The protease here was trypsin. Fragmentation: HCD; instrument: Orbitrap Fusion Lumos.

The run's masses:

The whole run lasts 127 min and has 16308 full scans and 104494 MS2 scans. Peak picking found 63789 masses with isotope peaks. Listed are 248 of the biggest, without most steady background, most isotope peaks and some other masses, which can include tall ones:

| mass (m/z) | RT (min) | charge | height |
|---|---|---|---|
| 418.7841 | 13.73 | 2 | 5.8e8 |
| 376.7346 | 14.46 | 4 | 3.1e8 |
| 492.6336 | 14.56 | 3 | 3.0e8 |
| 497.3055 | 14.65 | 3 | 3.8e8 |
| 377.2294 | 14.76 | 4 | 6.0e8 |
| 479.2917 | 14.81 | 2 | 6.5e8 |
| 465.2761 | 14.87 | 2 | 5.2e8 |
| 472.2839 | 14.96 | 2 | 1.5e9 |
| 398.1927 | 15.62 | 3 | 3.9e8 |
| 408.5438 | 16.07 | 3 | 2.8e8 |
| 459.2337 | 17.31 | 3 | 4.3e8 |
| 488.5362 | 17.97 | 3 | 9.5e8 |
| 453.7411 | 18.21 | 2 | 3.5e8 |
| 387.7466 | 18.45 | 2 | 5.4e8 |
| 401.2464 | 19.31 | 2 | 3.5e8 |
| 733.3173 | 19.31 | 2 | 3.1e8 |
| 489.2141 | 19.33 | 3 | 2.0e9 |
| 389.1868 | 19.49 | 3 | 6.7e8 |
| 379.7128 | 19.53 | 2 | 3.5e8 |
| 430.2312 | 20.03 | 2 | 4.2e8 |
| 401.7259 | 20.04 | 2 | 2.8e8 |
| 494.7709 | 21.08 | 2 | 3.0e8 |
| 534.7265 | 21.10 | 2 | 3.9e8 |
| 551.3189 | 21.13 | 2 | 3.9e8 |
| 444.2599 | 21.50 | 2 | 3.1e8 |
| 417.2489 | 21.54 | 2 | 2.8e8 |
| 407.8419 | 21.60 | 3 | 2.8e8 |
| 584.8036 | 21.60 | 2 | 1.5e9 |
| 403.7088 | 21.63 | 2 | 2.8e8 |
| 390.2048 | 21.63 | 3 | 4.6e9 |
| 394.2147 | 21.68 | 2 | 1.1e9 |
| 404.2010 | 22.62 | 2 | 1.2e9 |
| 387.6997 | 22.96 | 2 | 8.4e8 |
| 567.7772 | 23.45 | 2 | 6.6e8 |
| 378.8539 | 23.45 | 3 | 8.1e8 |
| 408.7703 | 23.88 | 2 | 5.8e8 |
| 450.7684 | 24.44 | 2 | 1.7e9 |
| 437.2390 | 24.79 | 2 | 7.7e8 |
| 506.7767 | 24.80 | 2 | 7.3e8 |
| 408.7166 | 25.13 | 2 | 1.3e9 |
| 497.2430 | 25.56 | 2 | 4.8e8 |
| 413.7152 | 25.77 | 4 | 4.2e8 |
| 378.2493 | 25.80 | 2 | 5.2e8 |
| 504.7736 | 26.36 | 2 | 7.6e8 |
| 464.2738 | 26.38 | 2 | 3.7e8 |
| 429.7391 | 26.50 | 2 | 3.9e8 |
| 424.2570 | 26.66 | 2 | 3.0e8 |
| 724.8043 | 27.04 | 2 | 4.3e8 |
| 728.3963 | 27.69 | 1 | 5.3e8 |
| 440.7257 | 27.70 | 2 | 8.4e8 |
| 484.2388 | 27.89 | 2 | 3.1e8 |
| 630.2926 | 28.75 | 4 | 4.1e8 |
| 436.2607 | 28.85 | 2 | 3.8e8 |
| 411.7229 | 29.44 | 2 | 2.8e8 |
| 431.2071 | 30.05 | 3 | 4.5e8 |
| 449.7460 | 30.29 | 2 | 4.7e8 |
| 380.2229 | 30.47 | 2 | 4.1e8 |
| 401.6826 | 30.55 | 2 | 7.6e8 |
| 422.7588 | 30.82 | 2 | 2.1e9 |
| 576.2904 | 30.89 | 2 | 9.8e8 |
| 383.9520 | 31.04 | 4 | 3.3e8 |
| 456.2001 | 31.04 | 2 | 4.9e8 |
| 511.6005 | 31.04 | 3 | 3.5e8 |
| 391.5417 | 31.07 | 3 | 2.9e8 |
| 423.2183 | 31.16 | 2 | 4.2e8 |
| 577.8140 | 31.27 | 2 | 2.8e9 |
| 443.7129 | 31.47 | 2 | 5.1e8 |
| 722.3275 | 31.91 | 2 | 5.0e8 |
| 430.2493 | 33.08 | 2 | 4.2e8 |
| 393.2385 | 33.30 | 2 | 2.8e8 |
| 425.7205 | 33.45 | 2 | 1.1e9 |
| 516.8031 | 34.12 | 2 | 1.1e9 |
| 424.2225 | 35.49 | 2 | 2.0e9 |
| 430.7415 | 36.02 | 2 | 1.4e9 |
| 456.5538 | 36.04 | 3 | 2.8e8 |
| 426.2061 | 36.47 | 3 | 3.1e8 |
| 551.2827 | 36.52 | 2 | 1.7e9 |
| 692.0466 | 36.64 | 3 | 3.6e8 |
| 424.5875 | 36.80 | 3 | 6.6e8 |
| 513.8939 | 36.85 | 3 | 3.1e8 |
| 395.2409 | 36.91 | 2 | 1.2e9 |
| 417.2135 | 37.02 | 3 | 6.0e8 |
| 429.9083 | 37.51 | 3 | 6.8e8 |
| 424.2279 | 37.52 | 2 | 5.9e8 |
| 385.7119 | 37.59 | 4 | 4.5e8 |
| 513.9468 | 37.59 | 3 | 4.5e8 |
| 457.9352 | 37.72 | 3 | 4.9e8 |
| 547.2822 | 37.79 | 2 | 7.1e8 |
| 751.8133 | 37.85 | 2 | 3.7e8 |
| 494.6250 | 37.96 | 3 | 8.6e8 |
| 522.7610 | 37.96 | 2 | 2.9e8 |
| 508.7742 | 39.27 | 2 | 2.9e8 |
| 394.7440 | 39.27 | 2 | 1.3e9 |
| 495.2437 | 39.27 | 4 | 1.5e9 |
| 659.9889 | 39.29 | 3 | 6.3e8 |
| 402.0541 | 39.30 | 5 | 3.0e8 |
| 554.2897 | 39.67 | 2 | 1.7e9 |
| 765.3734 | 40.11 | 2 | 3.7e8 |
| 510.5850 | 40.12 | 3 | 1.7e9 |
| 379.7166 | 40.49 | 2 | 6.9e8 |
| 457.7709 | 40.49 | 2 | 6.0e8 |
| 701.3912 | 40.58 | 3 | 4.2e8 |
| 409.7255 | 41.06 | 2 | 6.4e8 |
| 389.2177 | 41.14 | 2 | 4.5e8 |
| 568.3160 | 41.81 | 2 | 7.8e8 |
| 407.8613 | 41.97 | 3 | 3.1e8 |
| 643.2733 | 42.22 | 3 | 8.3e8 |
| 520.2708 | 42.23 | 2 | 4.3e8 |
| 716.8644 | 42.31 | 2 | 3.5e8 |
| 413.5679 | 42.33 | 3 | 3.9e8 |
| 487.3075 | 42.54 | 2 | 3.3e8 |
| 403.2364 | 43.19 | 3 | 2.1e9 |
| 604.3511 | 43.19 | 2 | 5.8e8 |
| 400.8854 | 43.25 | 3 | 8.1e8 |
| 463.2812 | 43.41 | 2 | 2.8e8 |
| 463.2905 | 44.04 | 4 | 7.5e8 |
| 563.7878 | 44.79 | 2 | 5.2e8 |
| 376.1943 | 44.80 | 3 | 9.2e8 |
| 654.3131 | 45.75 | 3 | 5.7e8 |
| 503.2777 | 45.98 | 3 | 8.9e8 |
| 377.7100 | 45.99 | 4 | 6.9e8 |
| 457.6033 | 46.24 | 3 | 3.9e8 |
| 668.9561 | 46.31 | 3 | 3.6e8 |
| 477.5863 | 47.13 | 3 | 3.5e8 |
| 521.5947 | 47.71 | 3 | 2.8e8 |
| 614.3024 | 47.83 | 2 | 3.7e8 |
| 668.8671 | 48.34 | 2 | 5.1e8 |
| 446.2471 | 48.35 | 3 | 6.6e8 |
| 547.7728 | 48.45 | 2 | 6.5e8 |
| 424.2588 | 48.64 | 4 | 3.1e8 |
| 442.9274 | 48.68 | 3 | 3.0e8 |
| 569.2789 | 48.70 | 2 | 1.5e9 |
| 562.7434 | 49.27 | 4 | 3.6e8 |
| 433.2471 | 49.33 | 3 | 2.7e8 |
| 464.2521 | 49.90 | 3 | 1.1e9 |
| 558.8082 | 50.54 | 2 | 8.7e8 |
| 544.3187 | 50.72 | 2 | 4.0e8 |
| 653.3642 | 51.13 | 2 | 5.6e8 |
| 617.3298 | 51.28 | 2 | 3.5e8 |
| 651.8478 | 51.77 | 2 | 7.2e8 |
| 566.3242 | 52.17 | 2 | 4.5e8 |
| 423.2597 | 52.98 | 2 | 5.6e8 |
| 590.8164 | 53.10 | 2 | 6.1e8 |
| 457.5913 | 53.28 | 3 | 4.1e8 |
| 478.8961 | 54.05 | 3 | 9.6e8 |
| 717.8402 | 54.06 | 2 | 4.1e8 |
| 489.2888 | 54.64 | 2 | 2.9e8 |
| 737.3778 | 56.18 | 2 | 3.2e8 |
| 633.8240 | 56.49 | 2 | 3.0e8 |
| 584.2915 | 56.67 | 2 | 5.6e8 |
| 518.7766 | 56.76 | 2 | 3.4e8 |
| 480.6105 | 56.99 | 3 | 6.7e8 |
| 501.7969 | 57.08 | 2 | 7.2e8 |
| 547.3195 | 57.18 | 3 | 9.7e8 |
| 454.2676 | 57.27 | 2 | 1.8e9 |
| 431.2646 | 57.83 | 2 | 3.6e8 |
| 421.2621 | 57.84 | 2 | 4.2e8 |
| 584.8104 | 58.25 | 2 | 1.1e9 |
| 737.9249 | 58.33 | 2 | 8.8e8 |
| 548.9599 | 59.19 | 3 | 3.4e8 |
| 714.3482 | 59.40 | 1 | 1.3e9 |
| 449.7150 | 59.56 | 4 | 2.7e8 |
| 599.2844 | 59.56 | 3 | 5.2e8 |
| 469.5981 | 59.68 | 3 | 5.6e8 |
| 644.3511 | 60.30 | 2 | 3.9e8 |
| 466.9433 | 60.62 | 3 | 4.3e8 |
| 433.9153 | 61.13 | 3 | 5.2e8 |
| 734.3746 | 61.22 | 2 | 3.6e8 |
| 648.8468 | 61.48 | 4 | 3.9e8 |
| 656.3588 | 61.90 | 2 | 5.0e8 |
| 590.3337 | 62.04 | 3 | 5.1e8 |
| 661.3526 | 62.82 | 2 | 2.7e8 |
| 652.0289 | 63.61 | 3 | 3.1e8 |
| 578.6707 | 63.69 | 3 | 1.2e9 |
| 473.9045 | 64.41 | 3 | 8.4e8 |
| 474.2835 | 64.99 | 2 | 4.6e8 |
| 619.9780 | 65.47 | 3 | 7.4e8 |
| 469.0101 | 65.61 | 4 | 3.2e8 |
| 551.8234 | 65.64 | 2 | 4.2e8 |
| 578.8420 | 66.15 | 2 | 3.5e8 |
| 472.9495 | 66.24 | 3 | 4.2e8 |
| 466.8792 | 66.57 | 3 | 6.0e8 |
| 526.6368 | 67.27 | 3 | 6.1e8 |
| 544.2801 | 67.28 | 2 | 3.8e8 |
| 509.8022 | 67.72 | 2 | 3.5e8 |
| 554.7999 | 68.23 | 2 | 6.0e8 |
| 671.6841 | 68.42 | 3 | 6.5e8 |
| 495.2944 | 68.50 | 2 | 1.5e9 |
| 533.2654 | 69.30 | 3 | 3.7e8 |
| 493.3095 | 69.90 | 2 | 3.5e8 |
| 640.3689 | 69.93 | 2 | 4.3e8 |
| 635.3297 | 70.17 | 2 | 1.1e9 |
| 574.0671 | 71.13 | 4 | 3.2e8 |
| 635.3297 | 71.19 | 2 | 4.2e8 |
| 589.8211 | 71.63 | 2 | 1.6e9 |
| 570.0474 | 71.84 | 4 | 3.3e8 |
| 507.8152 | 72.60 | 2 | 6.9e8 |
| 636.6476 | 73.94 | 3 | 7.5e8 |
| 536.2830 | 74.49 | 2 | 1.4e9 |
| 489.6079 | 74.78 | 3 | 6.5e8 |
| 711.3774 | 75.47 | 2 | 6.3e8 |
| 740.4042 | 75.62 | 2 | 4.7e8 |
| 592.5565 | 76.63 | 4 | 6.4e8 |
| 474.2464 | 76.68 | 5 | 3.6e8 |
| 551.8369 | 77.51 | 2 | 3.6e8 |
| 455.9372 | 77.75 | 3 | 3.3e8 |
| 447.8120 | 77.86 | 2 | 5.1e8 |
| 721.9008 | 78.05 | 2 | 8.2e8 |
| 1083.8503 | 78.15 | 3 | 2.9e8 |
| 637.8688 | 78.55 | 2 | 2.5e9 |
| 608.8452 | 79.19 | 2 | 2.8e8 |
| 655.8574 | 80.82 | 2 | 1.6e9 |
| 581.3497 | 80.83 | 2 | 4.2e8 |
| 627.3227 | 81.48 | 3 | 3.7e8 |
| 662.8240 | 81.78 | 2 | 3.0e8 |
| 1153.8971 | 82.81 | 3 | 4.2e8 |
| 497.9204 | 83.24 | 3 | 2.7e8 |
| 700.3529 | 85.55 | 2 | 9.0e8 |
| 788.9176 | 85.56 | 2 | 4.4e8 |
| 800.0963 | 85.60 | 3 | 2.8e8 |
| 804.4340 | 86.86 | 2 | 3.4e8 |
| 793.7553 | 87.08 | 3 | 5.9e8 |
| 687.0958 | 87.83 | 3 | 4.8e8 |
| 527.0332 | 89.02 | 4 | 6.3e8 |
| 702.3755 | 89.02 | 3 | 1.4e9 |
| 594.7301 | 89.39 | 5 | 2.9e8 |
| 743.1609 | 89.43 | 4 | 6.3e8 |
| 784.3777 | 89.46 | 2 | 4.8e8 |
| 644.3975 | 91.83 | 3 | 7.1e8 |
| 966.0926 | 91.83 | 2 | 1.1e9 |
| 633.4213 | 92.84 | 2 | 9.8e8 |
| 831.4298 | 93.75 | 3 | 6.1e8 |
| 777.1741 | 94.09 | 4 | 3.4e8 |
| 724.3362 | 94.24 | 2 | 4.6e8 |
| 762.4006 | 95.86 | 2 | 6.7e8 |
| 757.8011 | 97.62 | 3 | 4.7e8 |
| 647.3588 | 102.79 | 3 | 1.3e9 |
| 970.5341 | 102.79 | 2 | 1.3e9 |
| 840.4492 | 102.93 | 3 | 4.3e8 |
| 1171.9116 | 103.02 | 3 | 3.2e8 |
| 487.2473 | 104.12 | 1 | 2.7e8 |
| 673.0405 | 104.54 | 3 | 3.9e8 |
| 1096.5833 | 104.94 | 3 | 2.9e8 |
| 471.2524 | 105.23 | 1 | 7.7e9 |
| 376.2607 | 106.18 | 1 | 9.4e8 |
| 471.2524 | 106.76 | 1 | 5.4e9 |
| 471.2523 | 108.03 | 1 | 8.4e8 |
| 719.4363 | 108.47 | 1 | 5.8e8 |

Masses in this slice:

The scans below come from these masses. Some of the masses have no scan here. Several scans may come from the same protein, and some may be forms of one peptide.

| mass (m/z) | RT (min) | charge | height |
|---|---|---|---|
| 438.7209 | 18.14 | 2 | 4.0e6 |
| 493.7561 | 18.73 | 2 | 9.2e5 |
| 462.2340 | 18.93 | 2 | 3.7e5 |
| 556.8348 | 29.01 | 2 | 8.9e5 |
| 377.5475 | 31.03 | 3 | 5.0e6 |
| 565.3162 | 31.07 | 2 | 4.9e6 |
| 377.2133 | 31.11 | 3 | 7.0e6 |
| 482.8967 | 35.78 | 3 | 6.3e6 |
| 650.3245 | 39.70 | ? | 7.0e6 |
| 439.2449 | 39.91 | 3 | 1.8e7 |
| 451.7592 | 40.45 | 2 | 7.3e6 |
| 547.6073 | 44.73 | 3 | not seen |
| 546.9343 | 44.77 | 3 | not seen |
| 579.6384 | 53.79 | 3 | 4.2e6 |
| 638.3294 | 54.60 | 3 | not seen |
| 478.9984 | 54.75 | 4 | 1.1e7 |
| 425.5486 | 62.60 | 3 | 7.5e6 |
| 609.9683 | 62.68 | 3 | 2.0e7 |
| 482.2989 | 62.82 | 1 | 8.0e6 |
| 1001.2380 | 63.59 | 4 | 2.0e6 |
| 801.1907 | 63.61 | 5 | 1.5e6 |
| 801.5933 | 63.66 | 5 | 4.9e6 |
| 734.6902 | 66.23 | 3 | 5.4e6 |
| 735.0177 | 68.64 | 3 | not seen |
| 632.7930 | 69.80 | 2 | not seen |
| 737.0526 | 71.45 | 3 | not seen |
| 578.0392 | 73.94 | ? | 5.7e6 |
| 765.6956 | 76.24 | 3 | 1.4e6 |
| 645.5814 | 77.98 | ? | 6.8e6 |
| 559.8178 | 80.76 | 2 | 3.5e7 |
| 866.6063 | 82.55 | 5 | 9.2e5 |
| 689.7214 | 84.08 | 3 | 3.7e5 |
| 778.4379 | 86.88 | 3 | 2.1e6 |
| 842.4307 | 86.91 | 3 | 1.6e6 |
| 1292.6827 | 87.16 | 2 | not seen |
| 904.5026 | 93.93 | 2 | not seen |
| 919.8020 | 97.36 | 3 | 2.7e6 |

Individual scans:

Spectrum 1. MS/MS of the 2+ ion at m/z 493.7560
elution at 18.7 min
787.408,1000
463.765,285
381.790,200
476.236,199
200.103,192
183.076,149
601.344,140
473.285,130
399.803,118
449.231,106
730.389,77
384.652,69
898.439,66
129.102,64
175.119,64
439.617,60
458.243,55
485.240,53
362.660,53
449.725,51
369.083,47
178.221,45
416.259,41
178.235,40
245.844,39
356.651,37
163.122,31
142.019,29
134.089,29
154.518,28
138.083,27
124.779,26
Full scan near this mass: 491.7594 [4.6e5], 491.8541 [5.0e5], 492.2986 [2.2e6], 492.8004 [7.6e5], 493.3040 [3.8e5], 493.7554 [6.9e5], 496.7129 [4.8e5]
Annotation:
175.119 → y1
416.259 → y3
473.285 → y4
601.344 → y5
730.389 → y6
787.408 → y7
458.243 → y8 2+
200.103 → b2
898.439 → y8-NH3
449.231 → y8-H2O 2+
449.725 → y8-NH3 2+
183.076 → b2-NH3
485.240 → precursor-NH3 2+
Interpretation: AQGEQGLQR
How sure: 0.99

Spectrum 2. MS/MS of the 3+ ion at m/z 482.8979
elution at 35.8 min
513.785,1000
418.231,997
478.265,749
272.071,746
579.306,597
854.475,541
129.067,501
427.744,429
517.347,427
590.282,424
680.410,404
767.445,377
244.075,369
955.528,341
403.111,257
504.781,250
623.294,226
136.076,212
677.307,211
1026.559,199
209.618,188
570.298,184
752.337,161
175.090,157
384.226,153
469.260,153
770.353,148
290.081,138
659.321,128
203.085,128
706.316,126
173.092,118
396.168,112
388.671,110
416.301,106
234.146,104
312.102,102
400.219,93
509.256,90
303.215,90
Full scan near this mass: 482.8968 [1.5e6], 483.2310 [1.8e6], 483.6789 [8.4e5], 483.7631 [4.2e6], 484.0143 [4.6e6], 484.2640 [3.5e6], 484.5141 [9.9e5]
Annotation:
303.215 → y2
416.301 → y3
517.347 → y4
680.410 → y5
767.445 → y6
384.226 → y6 2+
854.475 → y7
427.744 → y7 2+
955.528 → y8
478.265 → y8 2+
1026.559 → y9
513.785 → y9 2+
579.306 → y10 2+
659.321 → y11 2+
290.081 → b2
469.260 → y8-H2O 2+
504.781 → y9-H2O 2+
570.298 → y10-H2O 2+
272.071 → b2-H2O
403.111 → b3-H2O
173.092 → AT internal
175.090 → MA-CO internal
203.085 → MA internal
136.076 → imm Y
Interpretation: EC[Carbamidomethyl]MATSSYTLRK
How sure: 0.99

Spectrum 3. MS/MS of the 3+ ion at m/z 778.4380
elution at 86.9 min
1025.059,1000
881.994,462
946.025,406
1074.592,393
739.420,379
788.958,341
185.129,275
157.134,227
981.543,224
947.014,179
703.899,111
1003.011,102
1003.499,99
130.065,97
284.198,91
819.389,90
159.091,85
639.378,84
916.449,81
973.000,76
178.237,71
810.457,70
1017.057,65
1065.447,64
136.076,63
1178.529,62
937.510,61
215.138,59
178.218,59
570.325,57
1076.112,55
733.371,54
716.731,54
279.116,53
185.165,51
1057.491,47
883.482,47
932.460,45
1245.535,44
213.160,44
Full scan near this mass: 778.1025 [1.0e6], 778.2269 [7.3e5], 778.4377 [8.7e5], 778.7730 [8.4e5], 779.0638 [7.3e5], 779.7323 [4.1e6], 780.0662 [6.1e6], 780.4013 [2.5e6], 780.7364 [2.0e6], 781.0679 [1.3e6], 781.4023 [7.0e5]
Annotation:
639.378 → y12 2+
703.899 → y13 2+
739.420 → y14 2+
788.958 → y15 2+
946.025 → y17 2+
981.543 → y18 2+
1025.059 → y19 2+
1074.592 → y20 2+
716.731 → y20 3+
185.129 → b2
284.198 → b3
570.325 → b6
881.994 → b17 2+
157.134 → a2
185.165 → LV-CO internal
213.160 → LV internal
159.091 → imm W
Interpretation: ALVSAQWVAEALRAPQAGQPLR picked at isotope +1
How sure: 0.99

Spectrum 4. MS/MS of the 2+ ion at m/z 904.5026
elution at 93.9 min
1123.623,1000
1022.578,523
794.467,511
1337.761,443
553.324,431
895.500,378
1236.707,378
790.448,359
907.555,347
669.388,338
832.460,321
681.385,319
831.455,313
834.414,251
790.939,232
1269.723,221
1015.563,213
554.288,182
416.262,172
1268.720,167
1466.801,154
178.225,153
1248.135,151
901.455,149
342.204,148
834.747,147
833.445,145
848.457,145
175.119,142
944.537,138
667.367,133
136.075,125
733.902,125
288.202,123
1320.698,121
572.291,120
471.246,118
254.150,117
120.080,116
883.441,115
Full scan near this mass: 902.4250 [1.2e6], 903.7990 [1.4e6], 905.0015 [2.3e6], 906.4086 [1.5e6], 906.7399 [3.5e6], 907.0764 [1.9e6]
Annotation:
175.119 → y1
288.202 → y2
416.262 → y3
553.324 → y4
681.385 → y5
794.467 → y6
907.555 → y7
1022.578 → y8
1123.623 → y9
1236.707 → y10
1337.761 → y11
669.388 → y11 2+
1466.801 → y12
733.902 → y12 2+
790.448 → y13 2+
342.204 → b3
471.246 → b4
572.291 → b5
901.455 → b8
554.288 → b5-H2O
667.367 → b6-H2O
883.441 → b8-H2O
895.500 → precursor-H2O 2+
Interpretation: LDLETLTDILQHQIR
How sure: 0.99

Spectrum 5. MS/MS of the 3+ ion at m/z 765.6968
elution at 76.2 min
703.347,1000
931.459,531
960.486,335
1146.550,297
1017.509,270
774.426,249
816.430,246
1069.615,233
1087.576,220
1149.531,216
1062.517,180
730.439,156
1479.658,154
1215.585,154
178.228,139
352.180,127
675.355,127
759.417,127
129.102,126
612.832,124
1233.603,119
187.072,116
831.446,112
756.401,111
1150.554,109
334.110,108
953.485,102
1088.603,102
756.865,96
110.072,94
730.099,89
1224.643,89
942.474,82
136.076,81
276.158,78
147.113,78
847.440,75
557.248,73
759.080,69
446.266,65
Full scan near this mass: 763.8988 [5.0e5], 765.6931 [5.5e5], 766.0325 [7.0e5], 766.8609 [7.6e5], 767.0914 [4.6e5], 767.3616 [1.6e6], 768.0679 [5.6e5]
Annotation:
147.113 → y1
276.158 → y2
446.266 → y4
703.347 → y6
352.180 → y6 2+
816.430 → y7
931.459 → y8
1062.517 → y9
1149.531 → y10
675.355 → b5
774.426 → b6
831.446 → b7
960.486 → b8
1017.509 → b9
1146.550 → b10
1233.603 → b11
1479.658 → b13
129.102 → y1-H2O
756.401 → b6-H2O
942.474 → b8-H2O
1215.585 → b11-H2O
187.072 → GE internal
334.110 → SMD internal
557.248 → PC[Carbamidomethyl]GLE internal
Interpretation: ELRFEVGEGESMDLPC[Carbamidomethyl]GLEK
How sure: 0.99

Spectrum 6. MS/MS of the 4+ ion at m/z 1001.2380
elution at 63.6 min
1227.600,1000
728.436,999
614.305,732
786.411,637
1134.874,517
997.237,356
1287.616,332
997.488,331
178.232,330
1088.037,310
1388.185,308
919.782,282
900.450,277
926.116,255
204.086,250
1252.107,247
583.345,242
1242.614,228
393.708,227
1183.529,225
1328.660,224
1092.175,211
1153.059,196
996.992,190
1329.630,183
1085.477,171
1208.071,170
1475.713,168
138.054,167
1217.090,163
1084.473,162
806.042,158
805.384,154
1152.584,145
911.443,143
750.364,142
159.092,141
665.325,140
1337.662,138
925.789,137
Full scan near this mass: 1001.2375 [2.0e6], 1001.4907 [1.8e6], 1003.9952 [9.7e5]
Annotation:
786.411 → y7
393.708 → y7 2+
900.450 → y8
1227.600 → y11
614.305 → y11 2+
1328.660 → y12
1475.713 → y13
1088.037 → y19 2+
1252.107 → y22 2+
1287.616 → y23 2+
1092.175 → y28 3+
728.436 → b8
1242.614 → b12
750.364 → b14 2+
805.384 → b22 3+
1337.662 → b24 2+
1388.185 → b25 2+
925.789 → b25 3+
1208.071 → y21-NH3 2+
996.992 → precursor-NH3 4+
159.092 → imm W
926.116 → b25 3+ isotope
997.237 → precursor-NH3 4+ isotope
997.488 → precursor-NH3 4+ 2nd isotope
Interpretation: KATTVAGVPC[Carbamidomethyl]QEWAAQEPHQHSIFTPETNPQSGLER
How sure: 0.90

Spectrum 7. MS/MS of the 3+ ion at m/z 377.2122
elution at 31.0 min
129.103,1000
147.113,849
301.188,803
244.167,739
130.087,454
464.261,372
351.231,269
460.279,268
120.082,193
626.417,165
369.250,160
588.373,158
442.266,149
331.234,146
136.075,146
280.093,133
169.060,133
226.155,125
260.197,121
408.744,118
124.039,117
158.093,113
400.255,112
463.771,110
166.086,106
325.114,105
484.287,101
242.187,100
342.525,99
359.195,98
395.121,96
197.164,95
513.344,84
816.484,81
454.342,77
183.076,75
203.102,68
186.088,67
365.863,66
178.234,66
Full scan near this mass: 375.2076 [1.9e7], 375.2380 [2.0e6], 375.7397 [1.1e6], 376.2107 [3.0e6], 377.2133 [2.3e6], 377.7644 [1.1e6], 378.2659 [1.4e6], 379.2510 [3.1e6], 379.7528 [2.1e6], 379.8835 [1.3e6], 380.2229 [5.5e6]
Annotation:
147.113 → y1
260.197 → y2
331.234 → y3
460.279 → y4
588.373 → y5
351.231 → y6 2+
816.484 → y7
408.744 → y7 2+
186.088 → b2
129.103 → y1-H2O
130.087 → y1-NH3
242.187 → y2-H2O
442.266 → y4-H2O
463.771 → y8-H2O 2+
464.261 → y8-NH3 2+
169.060 → b2-NH3
158.093 → a2
Interpretation: NAQDLKEAIK
How sure: 0.99

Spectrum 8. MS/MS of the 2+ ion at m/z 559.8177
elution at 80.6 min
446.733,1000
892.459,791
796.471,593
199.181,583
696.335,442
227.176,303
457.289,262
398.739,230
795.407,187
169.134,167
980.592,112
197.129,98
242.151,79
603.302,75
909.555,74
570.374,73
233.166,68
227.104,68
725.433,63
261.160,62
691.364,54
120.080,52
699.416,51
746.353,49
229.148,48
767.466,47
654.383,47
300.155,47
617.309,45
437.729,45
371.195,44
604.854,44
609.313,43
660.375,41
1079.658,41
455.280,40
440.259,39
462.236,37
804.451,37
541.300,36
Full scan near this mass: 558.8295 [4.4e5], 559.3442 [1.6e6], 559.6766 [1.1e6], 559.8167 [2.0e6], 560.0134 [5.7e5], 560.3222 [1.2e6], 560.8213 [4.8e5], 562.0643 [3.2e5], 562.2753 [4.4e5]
Annotation:
462.236 → y3
696.335 → y5
795.407 → y6
892.459 → y7
446.733 → y7 2+
227.176 → b2
437.729 → y7-H2O 2+
199.181 → a2
169.134 → PV-CO internal
197.129 → PV internal
617.309 → PVSFW internal
746.353 → PVSFWE internal
120.080 → imm F
Interpretation: LLPVSFWEK
How sure: 0.99

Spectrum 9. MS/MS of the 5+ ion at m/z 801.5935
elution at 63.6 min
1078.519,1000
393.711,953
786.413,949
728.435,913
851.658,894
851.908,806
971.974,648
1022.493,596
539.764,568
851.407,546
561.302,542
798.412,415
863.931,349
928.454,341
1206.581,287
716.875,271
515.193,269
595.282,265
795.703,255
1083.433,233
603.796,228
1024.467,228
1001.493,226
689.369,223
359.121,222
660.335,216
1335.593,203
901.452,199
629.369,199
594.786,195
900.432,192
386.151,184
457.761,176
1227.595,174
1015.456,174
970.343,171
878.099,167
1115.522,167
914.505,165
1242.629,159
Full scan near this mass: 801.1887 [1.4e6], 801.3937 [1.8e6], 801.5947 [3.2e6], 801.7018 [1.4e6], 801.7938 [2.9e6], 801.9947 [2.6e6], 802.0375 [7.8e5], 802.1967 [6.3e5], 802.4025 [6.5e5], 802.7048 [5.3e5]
Annotation:
561.302 → y5
689.369 → y6
786.413 → y7
393.711 → y7 2+
1001.493 → y9
1227.595 → y11
629.369 → b7
728.435 → b8
1242.629 → b12
1022.493 → b19-H2O 2+
386.151 → PC[Carbamidomethyl]Q internal
515.193 → PC[Carbamidomethyl]QE internal
Interpretation: KATTVAGVPC[Carbamidomethyl]QEWAAQEPHQHSIFTPETNPQSGLER picked at isotope +2
How sure: 0.60

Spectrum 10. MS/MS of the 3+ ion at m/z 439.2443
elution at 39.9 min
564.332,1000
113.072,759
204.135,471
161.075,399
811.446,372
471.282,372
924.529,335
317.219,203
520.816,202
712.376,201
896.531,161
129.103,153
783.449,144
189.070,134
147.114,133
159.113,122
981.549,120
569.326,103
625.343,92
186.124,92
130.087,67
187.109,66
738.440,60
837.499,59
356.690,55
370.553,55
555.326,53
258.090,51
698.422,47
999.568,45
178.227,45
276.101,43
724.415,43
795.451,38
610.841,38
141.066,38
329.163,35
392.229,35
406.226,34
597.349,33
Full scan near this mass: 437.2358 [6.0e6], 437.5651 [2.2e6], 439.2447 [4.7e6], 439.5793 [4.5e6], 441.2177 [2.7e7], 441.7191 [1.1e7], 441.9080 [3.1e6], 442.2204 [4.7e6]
Annotation:
147.114 → y1
204.135 → y2
317.219 → y3
159.113 → y3 2+
698.422 → y7
471.282 → y9 2+
520.816 → y10 2+
564.332 → y11 2+
189.070 → b2
276.101 → b3
129.103 → y1-H2O
130.087 → y1-NH3
186.124 → y2-H2O
187.109 → y2-NH3
837.499 → y8-NH3
924.529 → y9-NH3
555.326 → y11-H2O 2+
258.090 → b3-H2O
161.075 → a2
Interpretation: GMSVSRPNAVIGK
How sure: 0.99

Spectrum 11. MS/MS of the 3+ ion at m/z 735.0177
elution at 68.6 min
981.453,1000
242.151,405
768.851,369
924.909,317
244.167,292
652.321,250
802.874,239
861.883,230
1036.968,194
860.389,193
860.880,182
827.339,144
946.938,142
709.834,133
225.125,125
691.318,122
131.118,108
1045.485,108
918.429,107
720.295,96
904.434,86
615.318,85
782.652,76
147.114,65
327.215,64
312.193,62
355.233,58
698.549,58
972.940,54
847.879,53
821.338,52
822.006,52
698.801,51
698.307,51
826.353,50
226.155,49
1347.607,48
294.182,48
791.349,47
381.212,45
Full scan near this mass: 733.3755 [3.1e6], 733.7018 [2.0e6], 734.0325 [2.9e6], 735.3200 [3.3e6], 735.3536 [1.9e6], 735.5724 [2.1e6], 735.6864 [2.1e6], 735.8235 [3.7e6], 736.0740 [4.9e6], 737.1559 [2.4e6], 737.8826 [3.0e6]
Annotation:
147.114 → y1
294.182 → y2
381.212 → y3
615.318 → y5
652.321 → y12 2+
709.834 → y13 2+
802.874 → y14 2+
860.389 → y15 2+
924.909 → y16 2+
981.453 → y17 2+
1045.485 → y18 2+
242.151 → b2
355.233 → b3
972.940 → y17-NH3 2+
1036.968 → y18-NH3 2+
225.125 → b2-NH3
Interpretation: IQLEDWN[Deamidated]GRTSTADYASFK
How sure: 0.98

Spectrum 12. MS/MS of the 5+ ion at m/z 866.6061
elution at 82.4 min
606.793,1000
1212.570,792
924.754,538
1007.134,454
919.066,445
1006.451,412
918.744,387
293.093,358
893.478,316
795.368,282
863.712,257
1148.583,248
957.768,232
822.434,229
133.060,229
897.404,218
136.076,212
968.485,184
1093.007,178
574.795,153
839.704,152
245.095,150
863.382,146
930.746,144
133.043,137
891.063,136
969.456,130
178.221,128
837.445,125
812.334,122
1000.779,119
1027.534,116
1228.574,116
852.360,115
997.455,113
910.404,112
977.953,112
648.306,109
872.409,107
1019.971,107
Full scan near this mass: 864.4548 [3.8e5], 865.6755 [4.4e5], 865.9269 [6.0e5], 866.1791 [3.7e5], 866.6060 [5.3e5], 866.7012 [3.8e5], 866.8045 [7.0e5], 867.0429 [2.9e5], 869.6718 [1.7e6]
Annotation:
837.445 → y7
968.485 → y8
1212.570 → y10
606.793 → y10 2+
839.704 → b21 3+
863.382 → b22 3+
930.746 → b24 3+
1006.451 → b26 3+
1148.583 → y10-CH4SO
574.795 → y10-CH4SO 2+
863.712 → b22 3+ isotope
Interpretation: GMWAHSFDLESTREENFHVNEATTVQVPM[Oxidation]MFQSNTIK picked at isotope +1
How sure: 0.50
Alternatives: GMWAHSFDLESTREENFHVNEATTVQVPMM[Oxidation]FQSNTIK picked at isotope +1, 0.05

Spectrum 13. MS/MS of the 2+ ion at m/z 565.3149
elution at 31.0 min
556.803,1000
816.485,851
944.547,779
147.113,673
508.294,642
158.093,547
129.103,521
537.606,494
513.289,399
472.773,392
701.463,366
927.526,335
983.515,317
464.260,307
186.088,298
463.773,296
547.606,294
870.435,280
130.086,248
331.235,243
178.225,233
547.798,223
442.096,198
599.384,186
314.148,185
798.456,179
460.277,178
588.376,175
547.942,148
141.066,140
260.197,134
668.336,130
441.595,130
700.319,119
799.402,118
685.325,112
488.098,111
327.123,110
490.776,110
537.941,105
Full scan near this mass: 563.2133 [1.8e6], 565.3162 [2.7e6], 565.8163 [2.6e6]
The same neutral mass as scan 7, in a different charge state and at about the same time. Recurring here: scan 7's b2, y1, y2, y3, y4, y5 and y7.
Annotation:
147.113 → y1
260.197 → y2
331.235 → y3
460.277 → y4
588.376 → y5
701.463 → y6
816.485 → y7
944.547 → y8
472.773 → y8 2+
508.294 → y9 2+
186.088 → b2
314.148 → b3
799.402 → b7
870.435 → b8
983.515 → b9
129.103 → y1-H2O
130.086 → y1-NH3
927.526 → y8-NH3
463.773 → y8-H2O 2+
464.260 → y8-NH3 2+
158.093 → a2
556.803 → precursor-NH3 2+
Interpretation: NAQDLKEAIK
How sure: 0.99

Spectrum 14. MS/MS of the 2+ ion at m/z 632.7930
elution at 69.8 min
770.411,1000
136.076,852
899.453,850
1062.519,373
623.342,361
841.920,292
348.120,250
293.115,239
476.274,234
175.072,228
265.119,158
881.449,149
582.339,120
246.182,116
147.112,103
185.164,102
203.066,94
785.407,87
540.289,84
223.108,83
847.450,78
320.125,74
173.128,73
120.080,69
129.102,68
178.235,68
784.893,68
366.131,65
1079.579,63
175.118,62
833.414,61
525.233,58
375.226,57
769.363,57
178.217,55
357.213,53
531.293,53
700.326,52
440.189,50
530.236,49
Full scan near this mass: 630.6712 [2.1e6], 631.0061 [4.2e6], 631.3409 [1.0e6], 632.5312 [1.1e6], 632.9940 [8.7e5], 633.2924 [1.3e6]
Annotation:
147.112 → y1
246.182 → y2
375.226 → y3
476.274 → y4
623.342 → y5
770.411 → y6
899.453 → y7
1062.519 → y8
203.066 → b2
366.131 → b3
129.102 → y1-H2O
357.213 → y3-H2O
881.449 → y7-H2O
348.120 → b3-H2O
175.072 → a2
265.119 → YE-CO internal
293.115 → YE internal
525.233 → EFFT internal
120.080 → imm F
136.076 → imm Y
Interpretation: DSYEFFTEVK
How sure: 0.99

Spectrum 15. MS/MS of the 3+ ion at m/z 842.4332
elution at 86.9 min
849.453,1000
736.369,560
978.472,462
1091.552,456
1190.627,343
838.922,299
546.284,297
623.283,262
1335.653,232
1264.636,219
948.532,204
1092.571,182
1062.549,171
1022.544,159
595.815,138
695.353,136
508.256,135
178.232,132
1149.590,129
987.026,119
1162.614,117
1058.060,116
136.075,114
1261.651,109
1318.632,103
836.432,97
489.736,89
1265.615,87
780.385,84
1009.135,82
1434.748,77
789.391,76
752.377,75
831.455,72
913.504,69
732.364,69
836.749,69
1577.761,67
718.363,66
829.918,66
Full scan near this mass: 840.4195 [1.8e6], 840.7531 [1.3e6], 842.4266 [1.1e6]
Annotation:
508.256 → y4
623.283 → y5
736.369 → y6
849.453 → y7
948.532 → y8
1062.549 → y9
1149.590 → y10
1264.636 → y11
1335.653 → y12
1434.748 → y13
695.353 → b5
752.377 → b6
978.472 → b8
489.736 → b8 2+
1091.552 → b9
546.284 → b9 2+
1190.627 → b10
595.815 → b10 2+
1261.651 → b11
732.364 → b13 2+
1577.761 → b14
789.391 → b14 2+
838.922 → b15 2+
718.363 → y6-H2O
831.455 → y7-H2O
1318.632 → y12-NH3
780.385 → b14-H2O 2+
829.918 → b15-H2O 2+
836.432 → precursor-H2O 3+
836.749 → precursor-NH3 3+
136.075 → imm Y
Interpretation: VRFYEGPELVADSNVILDTTMR
How sure: 0.99

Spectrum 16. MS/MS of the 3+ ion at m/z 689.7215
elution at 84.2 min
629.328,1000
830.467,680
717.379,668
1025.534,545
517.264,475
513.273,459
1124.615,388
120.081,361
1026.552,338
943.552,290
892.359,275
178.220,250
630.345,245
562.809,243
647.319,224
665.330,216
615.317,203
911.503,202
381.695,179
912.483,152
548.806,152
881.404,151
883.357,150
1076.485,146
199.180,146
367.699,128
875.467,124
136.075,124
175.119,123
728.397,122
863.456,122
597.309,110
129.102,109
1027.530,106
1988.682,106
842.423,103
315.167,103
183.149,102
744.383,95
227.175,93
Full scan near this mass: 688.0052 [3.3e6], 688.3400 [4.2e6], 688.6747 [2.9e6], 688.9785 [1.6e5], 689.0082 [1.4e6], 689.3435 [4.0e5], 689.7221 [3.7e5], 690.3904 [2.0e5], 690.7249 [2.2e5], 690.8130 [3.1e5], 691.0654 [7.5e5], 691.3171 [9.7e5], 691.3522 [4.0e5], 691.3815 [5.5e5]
Annotation:
517.264 → y5
630.345 → y6
717.379 → y7
830.467 → y8
943.552 → y9
227.175 → b2
911.503 → b8
1025.534 → b9
513.273 → b9 2+
1124.615 → b10
562.809 → b10 2+
129.102 → y1-H2O
912.483 → y17-NH3 2+
199.180 → a2
Interpretation: ILQRDDGLNVLLSIPDSAK
How sure: 0.90

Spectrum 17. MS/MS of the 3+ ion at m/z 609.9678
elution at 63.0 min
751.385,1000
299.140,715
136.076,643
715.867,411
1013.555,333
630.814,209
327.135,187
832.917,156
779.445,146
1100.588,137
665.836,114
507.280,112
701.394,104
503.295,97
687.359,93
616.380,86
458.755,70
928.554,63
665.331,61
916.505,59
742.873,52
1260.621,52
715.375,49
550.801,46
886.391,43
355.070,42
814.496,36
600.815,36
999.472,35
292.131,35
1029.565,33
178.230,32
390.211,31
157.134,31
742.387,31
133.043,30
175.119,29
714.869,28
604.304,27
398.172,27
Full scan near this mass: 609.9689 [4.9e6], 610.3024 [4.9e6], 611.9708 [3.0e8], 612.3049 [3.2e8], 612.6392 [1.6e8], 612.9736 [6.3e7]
Annotation:
175.119 → y1
390.211 → y3
503.295 → y4
616.380 → y5
779.445 → y6
916.505 → y7
458.755 → y7 2+
1013.555 → y8
507.280 → y8 2+
1100.588 → y9
550.801 → y9 2+
1260.621 → y10
630.814 → y10 2+
687.359 → y11 2+
715.867 → y12 2+
751.385 → y13 2+
832.917 → y14 2+
327.135 → b2
398.172 → b3
742.387 → y13-H2O 2+
742.873 → y13-NH3 2+
299.140 → a2
292.131 → YAG internal
133.043 → imm C(cam)
136.076 → imm Y
Interpretation: YYAGLC[Carbamidomethyl]SPHYILNTR
How sure: 0.99

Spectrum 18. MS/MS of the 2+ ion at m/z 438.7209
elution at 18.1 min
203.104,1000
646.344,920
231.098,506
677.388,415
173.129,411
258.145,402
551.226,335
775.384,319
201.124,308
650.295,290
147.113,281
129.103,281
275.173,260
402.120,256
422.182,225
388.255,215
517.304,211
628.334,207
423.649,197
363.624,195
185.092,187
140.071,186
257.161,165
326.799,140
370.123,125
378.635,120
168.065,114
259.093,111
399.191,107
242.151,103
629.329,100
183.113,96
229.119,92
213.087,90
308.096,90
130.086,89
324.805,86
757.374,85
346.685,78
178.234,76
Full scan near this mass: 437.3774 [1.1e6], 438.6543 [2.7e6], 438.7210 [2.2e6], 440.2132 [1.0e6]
Annotation:
147.113 → y1
275.173 → y2
388.255 → y3
517.304 → y4
646.344 → y5
775.384 → y6
231.098 → b2
129.103 → y1-H2O
130.086 → y1-NH3
257.161 → y2-H2O
258.145 → y2-NH3
628.334 → y5-H2O
757.374 → y6-H2O
213.087 → b2-H2O
203.104 → a2
242.151 → IQ internal
259.093 → EE internal
Interpretation: TEEEIQK
How sure: 0.98

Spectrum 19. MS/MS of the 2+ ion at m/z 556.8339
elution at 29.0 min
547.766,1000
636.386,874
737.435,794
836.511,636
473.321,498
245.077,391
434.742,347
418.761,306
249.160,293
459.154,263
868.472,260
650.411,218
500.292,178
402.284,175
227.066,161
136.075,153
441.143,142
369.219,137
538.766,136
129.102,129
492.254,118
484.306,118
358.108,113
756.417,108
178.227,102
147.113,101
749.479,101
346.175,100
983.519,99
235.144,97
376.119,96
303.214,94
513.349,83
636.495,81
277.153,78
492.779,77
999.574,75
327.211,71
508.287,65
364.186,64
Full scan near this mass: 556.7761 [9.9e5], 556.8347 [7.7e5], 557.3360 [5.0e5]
Annotation:
147.113 → y1
513.349 → y4
650.411 → y5
749.479 → y6
836.511 → y7
418.761 → y7 2+
999.574 → y8
500.292 → y8 2+
277.153 → b2
364.186 → b3
756.417 → b6
129.102 → y1-H2O
346.175 → b3-H2O
249.160 → a2
136.075 → imm Y
Interpretation: LYSVHRPIK
How sure: 0.99
Probable co-eluting peptide: EDMTYAVRK (2+), giving b2 245.077, y2 303.214, b3 376.119, y3 402.284, y4 473.321, y5 636.386, y6 737.435, y7 868.472

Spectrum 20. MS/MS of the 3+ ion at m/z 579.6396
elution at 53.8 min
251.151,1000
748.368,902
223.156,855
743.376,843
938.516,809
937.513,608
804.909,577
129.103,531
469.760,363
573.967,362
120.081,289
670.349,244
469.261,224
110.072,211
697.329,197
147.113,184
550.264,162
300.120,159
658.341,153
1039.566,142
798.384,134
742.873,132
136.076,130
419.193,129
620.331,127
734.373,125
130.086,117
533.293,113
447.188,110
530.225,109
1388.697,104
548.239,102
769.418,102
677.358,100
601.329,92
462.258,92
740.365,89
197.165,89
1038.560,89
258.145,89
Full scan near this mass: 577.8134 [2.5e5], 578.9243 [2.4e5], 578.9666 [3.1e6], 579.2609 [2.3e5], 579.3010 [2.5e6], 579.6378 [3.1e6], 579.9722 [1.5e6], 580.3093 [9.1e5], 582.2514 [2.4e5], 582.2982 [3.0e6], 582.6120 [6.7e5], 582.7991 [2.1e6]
Annotation:
147.113 → y1
748.368 → y11 2+
804.909 → y12 2+
658.341 → b10 2+
129.103 → y1-H2O
130.086 → y1-NH3
258.145 → y2-NH3
573.967 → precursor-NH3 3+
120.081 → imm F
136.076 → imm Y
Interpretation: KIVYREYEAYFQK
How sure: 0.90

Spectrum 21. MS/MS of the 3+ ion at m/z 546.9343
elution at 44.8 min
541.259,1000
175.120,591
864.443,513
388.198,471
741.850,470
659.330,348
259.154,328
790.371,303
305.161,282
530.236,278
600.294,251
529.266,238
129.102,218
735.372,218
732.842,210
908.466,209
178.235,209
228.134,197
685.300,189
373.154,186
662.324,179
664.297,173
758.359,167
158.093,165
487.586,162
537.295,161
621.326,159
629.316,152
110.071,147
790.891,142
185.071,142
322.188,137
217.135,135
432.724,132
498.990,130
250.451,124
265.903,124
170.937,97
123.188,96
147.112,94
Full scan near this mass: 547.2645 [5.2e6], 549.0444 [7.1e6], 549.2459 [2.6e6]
Annotation:
175.120 → y1
259.154 → y3 2+
388.198 → y5 2+
685.300 → y10 2+
741.850 → y11 2+
217.135 → b3 2+
621.326 → b5
735.372 → b6
732.842 → b11 2+
158.093 → y1-NH3
629.316 → y4-NH3
758.359 → y5-NH3
541.259 → precursor-NH3 3+
Interpretation: RLYGMNEEEWRR
How sure: 0.95

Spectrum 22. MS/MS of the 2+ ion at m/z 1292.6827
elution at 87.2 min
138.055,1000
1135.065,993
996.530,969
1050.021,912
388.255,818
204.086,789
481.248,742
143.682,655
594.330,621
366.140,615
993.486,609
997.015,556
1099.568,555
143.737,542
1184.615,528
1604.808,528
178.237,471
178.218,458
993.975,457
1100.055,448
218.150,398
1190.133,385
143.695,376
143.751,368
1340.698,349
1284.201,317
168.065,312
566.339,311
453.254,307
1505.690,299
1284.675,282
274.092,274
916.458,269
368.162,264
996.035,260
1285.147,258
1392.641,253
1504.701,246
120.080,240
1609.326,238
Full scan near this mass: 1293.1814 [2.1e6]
Annotation:
218.150 → y2
388.255 → y4
996.035 → y18 2+
368.162 → b3
481.248 → b4
594.330 → b5
453.254 → a4
566.339 → a5
120.080 → imm F
Interpretation: YGFLLPESYIRPTC[Carbamidomethyl]SEALVAVAK
How sure: 0.60

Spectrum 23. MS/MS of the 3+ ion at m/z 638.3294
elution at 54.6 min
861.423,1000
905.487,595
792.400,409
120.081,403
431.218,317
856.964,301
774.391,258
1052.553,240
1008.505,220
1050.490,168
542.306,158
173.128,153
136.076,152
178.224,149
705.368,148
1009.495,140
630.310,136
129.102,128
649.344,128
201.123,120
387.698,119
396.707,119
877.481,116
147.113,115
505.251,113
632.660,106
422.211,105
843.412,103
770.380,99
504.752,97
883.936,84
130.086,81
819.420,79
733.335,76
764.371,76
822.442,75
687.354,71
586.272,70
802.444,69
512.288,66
Annotation:
147.113 → y1
512.288 → y4
649.344 → y5
764.371 → y6
861.423 → y7
431.218 → y7 2+
1008.505 → y8
504.752 → y8 2+
542.306 → b5
705.368 → b6
792.400 → b7
396.707 → b7 2+
905.487 → b8
1052.553 → b9
819.420 → b14 2+
883.936 → b15 2+
129.102 → y1-H2O
130.086 → y1-NH3
843.412 → y7-H2O
422.211 → y7-H2O 2+
687.354 → b6-H2O
774.391 → b7-H2O
387.698 → b7-H2O 2+
632.660 → precursor-NH3 3+
173.128 → SL-CO internal
201.123 → SL internal
586.272 → PDHHV internal
120.081 → imm F
136.076 → imm Y
505.251 → y8 2+ isotope
Interpretation: RQGSLYSLFPDHHVEK
How sure: 0.99

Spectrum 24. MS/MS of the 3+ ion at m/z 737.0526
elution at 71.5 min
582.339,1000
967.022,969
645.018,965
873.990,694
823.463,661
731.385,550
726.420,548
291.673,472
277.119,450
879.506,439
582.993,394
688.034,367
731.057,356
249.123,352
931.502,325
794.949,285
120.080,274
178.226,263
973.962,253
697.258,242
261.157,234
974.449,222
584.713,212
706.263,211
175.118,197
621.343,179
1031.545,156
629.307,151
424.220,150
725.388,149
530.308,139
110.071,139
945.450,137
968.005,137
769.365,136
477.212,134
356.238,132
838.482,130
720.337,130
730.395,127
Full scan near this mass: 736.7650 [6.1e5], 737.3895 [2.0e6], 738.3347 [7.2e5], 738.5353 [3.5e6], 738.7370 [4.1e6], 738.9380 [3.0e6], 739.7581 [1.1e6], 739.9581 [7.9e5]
Annotation:
175.118 → y1
356.238 → y6 2+
726.420 → y13 2+
794.949 → y14 2+
823.463 → y15 2+
873.990 → y16 2+
931.502 → y17 2+
967.022 → y18 2+
645.018 → y18 3+
1031.545 → y19 2+
688.034 → y19 3+
277.119 → b2
249.123 → a2
731.057 → precursor-H2O 3+
731.385 → precursor-NH3 3+
110.071 → imm H
120.080 → imm F
Interpretation: FEADTGHNDVALLDLARPVR
How sure: 0.90

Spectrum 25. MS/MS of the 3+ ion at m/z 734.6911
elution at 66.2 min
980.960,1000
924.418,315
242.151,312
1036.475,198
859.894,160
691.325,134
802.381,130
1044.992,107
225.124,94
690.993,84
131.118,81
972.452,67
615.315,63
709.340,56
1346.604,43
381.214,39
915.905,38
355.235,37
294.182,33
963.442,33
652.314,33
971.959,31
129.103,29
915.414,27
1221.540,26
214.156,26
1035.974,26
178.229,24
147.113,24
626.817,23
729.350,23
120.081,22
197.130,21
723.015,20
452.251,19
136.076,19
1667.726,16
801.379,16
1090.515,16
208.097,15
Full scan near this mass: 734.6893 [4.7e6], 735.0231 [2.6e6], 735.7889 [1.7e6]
Against scan 11, the neutral mass is about 0.98 Da lighter. The peaks in common include scan 11's b2, b3, y1, y2, y3, y5 and y12 2+. Shifted by that mass, divided by the ion's charge: scan 11's y13 2+ to 709.340, y14 2+ to 802.381, y15 2+ to 859.894, y16 2+ to 924.418, y17 2+ to 980.960.
Annotation:
147.113 → y1
294.182 → y2
381.214 → y3
452.251 → y4
615.315 → y5
801.379 → y7
1090.515 → y10
652.314 → y12 2+
709.340 → y13 2+
802.381 → y14 2+
859.894 → y15 2+
924.418 → y16 2+
980.960 → y17 2+
1044.992 → y18 2+
242.151 → b2
355.235 → b3
129.103 → y1-H2O
915.414 → y16-H2O 2+
915.905 → y16-NH3 2+
971.959 → y17-H2O 2+
972.452 → y17-NH3 2+
1035.974 → y18-H2O 2+
1036.475 → y18-NH3 2+
225.124 → b2-NH3
214.156 → a2
120.081 → imm F
136.076 → imm Y
Interpretation: IQLEDWNGRTSTADYASFK
How sure: 0.99

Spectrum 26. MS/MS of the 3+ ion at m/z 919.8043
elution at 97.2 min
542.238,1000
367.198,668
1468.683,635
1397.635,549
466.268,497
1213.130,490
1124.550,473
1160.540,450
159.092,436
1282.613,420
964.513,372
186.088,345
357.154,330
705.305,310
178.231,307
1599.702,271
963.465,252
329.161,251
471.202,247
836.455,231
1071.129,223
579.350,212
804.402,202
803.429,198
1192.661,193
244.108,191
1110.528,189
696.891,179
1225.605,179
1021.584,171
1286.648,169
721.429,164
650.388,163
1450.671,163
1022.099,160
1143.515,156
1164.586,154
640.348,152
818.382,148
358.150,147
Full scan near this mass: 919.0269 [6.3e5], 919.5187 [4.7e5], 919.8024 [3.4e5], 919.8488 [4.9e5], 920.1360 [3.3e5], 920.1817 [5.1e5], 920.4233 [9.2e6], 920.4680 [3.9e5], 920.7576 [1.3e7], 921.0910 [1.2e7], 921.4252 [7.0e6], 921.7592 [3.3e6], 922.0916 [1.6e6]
Annotation:
803.429 → y8
963.465 → y9
1110.528 → y10
1164.586 → y21 2+
1213.130 → y22 2+
1286.648 → y23 2+
186.088 → b2
159.092 → imm W
Interpretation: GQFPWQVLLHGEIAAFC[Carbamidomethyl]GGSIVNEK
How sure: 0.90

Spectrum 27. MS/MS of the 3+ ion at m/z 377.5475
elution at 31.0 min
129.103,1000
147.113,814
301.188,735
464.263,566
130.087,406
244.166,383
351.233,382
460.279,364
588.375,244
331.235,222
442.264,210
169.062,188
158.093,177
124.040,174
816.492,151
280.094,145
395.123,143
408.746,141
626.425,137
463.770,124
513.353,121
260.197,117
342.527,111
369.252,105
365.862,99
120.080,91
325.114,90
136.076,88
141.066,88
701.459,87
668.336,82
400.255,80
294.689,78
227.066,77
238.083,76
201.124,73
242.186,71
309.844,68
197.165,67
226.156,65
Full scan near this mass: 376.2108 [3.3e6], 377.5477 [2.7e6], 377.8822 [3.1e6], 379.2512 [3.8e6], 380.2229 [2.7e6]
Annotation:
147.113 → y1
260.197 → y2
331.235 → y3
460.279 → y4
588.375 → y5
294.689 → y5 2+
701.459 → y6
351.233 → y6 2+
816.492 → y7
408.746 → y7 2+
129.103 → y1-H2O
130.087 → y1-NH3
242.186 → y2-H2O
442.264 → y4-H2O
463.770 → y8-H2O 2+
464.263 → y8-NH3 2+
169.062 → b2-NH3
158.093 → a2
Interpretation: NAQDLKEAIK picked at isotope +1
How sure: 0.99

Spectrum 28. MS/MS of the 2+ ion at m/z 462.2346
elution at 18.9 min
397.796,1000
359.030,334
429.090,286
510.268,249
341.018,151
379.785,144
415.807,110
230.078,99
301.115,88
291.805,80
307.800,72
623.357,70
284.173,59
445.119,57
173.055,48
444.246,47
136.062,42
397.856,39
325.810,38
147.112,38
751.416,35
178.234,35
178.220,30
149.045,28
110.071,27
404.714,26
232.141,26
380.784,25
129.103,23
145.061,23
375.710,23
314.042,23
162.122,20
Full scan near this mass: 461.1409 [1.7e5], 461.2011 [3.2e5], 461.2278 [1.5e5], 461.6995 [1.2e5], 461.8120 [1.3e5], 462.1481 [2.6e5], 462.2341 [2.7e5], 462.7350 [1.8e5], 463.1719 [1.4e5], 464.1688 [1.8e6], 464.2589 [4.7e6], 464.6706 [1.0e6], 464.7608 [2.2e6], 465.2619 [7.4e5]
Annotation:
147.112 → y1
284.173 → y2
510.268 → y4
623.357 → y5
751.416 → y7
404.714 → y8 2+
173.055 → b2
230.078 → b3
301.115 → b4
129.103 → y1-H2O
145.061 → a2
110.071 → imm H
Interpretation: DGGALPEHK
How sure: 0.99

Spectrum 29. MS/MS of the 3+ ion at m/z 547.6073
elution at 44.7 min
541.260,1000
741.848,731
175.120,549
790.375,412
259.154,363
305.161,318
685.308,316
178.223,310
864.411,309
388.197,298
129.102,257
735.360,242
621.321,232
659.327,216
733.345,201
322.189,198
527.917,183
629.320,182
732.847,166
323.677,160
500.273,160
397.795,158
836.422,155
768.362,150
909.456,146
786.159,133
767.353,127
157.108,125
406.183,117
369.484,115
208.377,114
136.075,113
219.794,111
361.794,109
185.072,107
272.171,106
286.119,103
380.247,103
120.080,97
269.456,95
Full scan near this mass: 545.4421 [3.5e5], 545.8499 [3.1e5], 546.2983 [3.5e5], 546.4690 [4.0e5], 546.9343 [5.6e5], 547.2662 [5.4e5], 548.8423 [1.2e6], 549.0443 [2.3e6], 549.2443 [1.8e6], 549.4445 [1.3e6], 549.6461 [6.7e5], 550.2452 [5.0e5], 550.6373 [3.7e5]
Annotation:
175.120 → y1
259.154 → y3 2+
323.677 → y4 2+
388.197 → y5 2+
685.308 → y10 2+
741.848 → y11 2+
621.321 → b5
735.360 → b6
864.411 → b7
732.847 → b11 2+
157.108 → y1-H2O
500.273 → y3-NH3
629.320 → y4-NH3
733.345 → y11-NH3 2+
541.260 → precursor-NH3 3+
136.075 → imm Y
Interpretation: RLYGMNEEEWRR picked at isotope +2
How sure: 0.90

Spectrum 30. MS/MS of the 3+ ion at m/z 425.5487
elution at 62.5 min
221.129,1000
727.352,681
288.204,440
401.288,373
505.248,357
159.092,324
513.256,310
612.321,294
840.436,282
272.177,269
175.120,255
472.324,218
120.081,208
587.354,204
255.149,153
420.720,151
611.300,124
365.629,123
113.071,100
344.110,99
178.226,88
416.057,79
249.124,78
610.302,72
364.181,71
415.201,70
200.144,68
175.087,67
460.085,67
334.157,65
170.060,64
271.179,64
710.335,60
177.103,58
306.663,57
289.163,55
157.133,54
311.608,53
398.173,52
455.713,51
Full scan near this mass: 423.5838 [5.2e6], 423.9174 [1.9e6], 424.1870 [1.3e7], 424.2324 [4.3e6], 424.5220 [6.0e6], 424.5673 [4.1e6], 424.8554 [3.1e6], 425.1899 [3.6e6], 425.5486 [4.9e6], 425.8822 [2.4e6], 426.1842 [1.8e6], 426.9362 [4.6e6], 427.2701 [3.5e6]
Annotation:
175.120 → y1
289.163 → y2
513.256 → y4
612.321 → y5
306.663 → y5 2+
727.352 → y6
364.181 → y6 2+
840.436 → y7
420.720 → y7 2+
249.124 → b2
505.248 → y8-NH3 2+
221.129 → a2
334.157 → FW internal
415.201 → WLD internal
120.081 → imm F
159.092 → imm W
Interpretation: TFWLDVSHNR
How sure: 0.99

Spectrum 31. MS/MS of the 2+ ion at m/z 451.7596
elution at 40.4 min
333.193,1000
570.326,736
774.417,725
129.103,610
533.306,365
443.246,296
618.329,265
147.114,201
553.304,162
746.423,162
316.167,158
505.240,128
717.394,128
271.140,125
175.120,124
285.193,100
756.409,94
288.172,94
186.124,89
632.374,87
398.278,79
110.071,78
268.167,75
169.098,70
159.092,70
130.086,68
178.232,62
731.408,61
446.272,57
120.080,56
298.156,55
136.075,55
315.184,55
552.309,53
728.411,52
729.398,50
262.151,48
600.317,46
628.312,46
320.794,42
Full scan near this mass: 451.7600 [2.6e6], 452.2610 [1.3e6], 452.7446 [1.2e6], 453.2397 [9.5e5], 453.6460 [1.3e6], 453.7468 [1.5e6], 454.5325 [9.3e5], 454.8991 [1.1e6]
Annotation:
147.114 → y1
333.193 → y2
505.240 → y4
618.329 → y5
717.394 → y6
774.417 → y7
186.124 → b2
285.193 → b3
398.278 → b4
570.326 → b6
756.409 → b7
129.103 → y1-H2O
130.086 → y1-NH3
315.184 → y2-H2O
316.167 → y2-NH3
600.317 → y5-H2O
169.098 → b2-NH3
268.167 → b3-NH3
553.304 → b6-NH3
728.411 → a7
443.246 → precursor-NH3 2+
159.092 → imm W
Interpretation: KGVIGDWK
How sure: 0.99

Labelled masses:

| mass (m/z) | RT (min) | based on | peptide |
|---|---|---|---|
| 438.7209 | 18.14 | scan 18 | TEEEIQK |
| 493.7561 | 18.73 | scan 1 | AQGEQGLQR |
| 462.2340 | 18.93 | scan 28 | DGGALPEHK |
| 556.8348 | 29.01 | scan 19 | LYSVHRPIK |
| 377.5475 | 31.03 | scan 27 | NAQDLKEAIK picked at isotope +1 |
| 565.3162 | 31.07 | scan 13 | NAQDLKEAIK |
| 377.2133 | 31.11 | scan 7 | NAQDLKEAIK |
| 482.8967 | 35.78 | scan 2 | EC[Carbamidomethyl]MATSSYTLRK |
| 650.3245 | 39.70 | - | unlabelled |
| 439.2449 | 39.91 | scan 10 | GMSVSRPNAVIGK |
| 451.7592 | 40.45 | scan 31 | KGVIGDWK |
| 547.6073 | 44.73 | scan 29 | RLYGMNEEEWRR picked at isotope +2 |
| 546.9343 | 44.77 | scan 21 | RLYGMNEEEWRR |
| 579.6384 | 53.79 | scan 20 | KIVYREYEAYFQK |
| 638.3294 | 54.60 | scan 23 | RQGSLYSLFPDHHVEK |
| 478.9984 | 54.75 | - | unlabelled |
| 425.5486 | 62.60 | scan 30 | TFWLDVSHNR |
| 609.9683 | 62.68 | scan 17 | YYAGLC[Carbamidomethyl]SPHYILNTR |
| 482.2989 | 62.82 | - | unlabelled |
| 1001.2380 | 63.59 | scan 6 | KATTVAGVPC[Carbamidomethyl]QEWAAQEPHQHSIFTPETNPQSGLER |
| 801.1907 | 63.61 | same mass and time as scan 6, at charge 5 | KATTVAGVPC[Carbamidomethyl]QEWAAQEPHQHSIFTPETNPQSGLER |
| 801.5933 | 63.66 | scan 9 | KATTVAGVPC[Carbamidomethyl]QEWAAQEPHQHSIFTPETNPQSGLER picked at isotope +2 (uncertain) |
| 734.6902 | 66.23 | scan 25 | IQLEDWNGRTSTADYASFK |
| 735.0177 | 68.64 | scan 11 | IQLEDWN[Deamidated]GRTSTADYASFK |
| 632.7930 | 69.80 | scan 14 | DSYEFFTEVK |
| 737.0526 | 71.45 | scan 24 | FEADTGHNDVALLDLARPVR |
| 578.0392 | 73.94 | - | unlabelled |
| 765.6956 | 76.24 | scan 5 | ELRFEVGEGESMDLPC[Carbamidomethyl]GLEK |
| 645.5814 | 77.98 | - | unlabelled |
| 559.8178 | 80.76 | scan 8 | LLPVSFWEK |
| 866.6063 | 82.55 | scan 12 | GMWAHSFDLESTREENFHVNEATTVQVPM[Oxidation]MFQSNTIK picked at isotope +1 (only a guess) |
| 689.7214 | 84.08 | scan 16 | ILQRDDGLNVLLSIPDSAK |
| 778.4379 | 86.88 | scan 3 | ALVSAQWVAEALRAPQAGQPLR picked at isotope +1 |
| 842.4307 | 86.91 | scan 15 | VRFYEGPELVADSNVILDTTMR |
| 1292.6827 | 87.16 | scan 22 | YGFLLPESYIRPTC[Carbamidomethyl]SEALVAVAK (uncertain) |
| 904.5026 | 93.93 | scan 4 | LDLETLTDILQHQIR |
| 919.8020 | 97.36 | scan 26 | GQFPWQVLLHGEIAAFC[Carbamidomethyl]GGSIVNEK |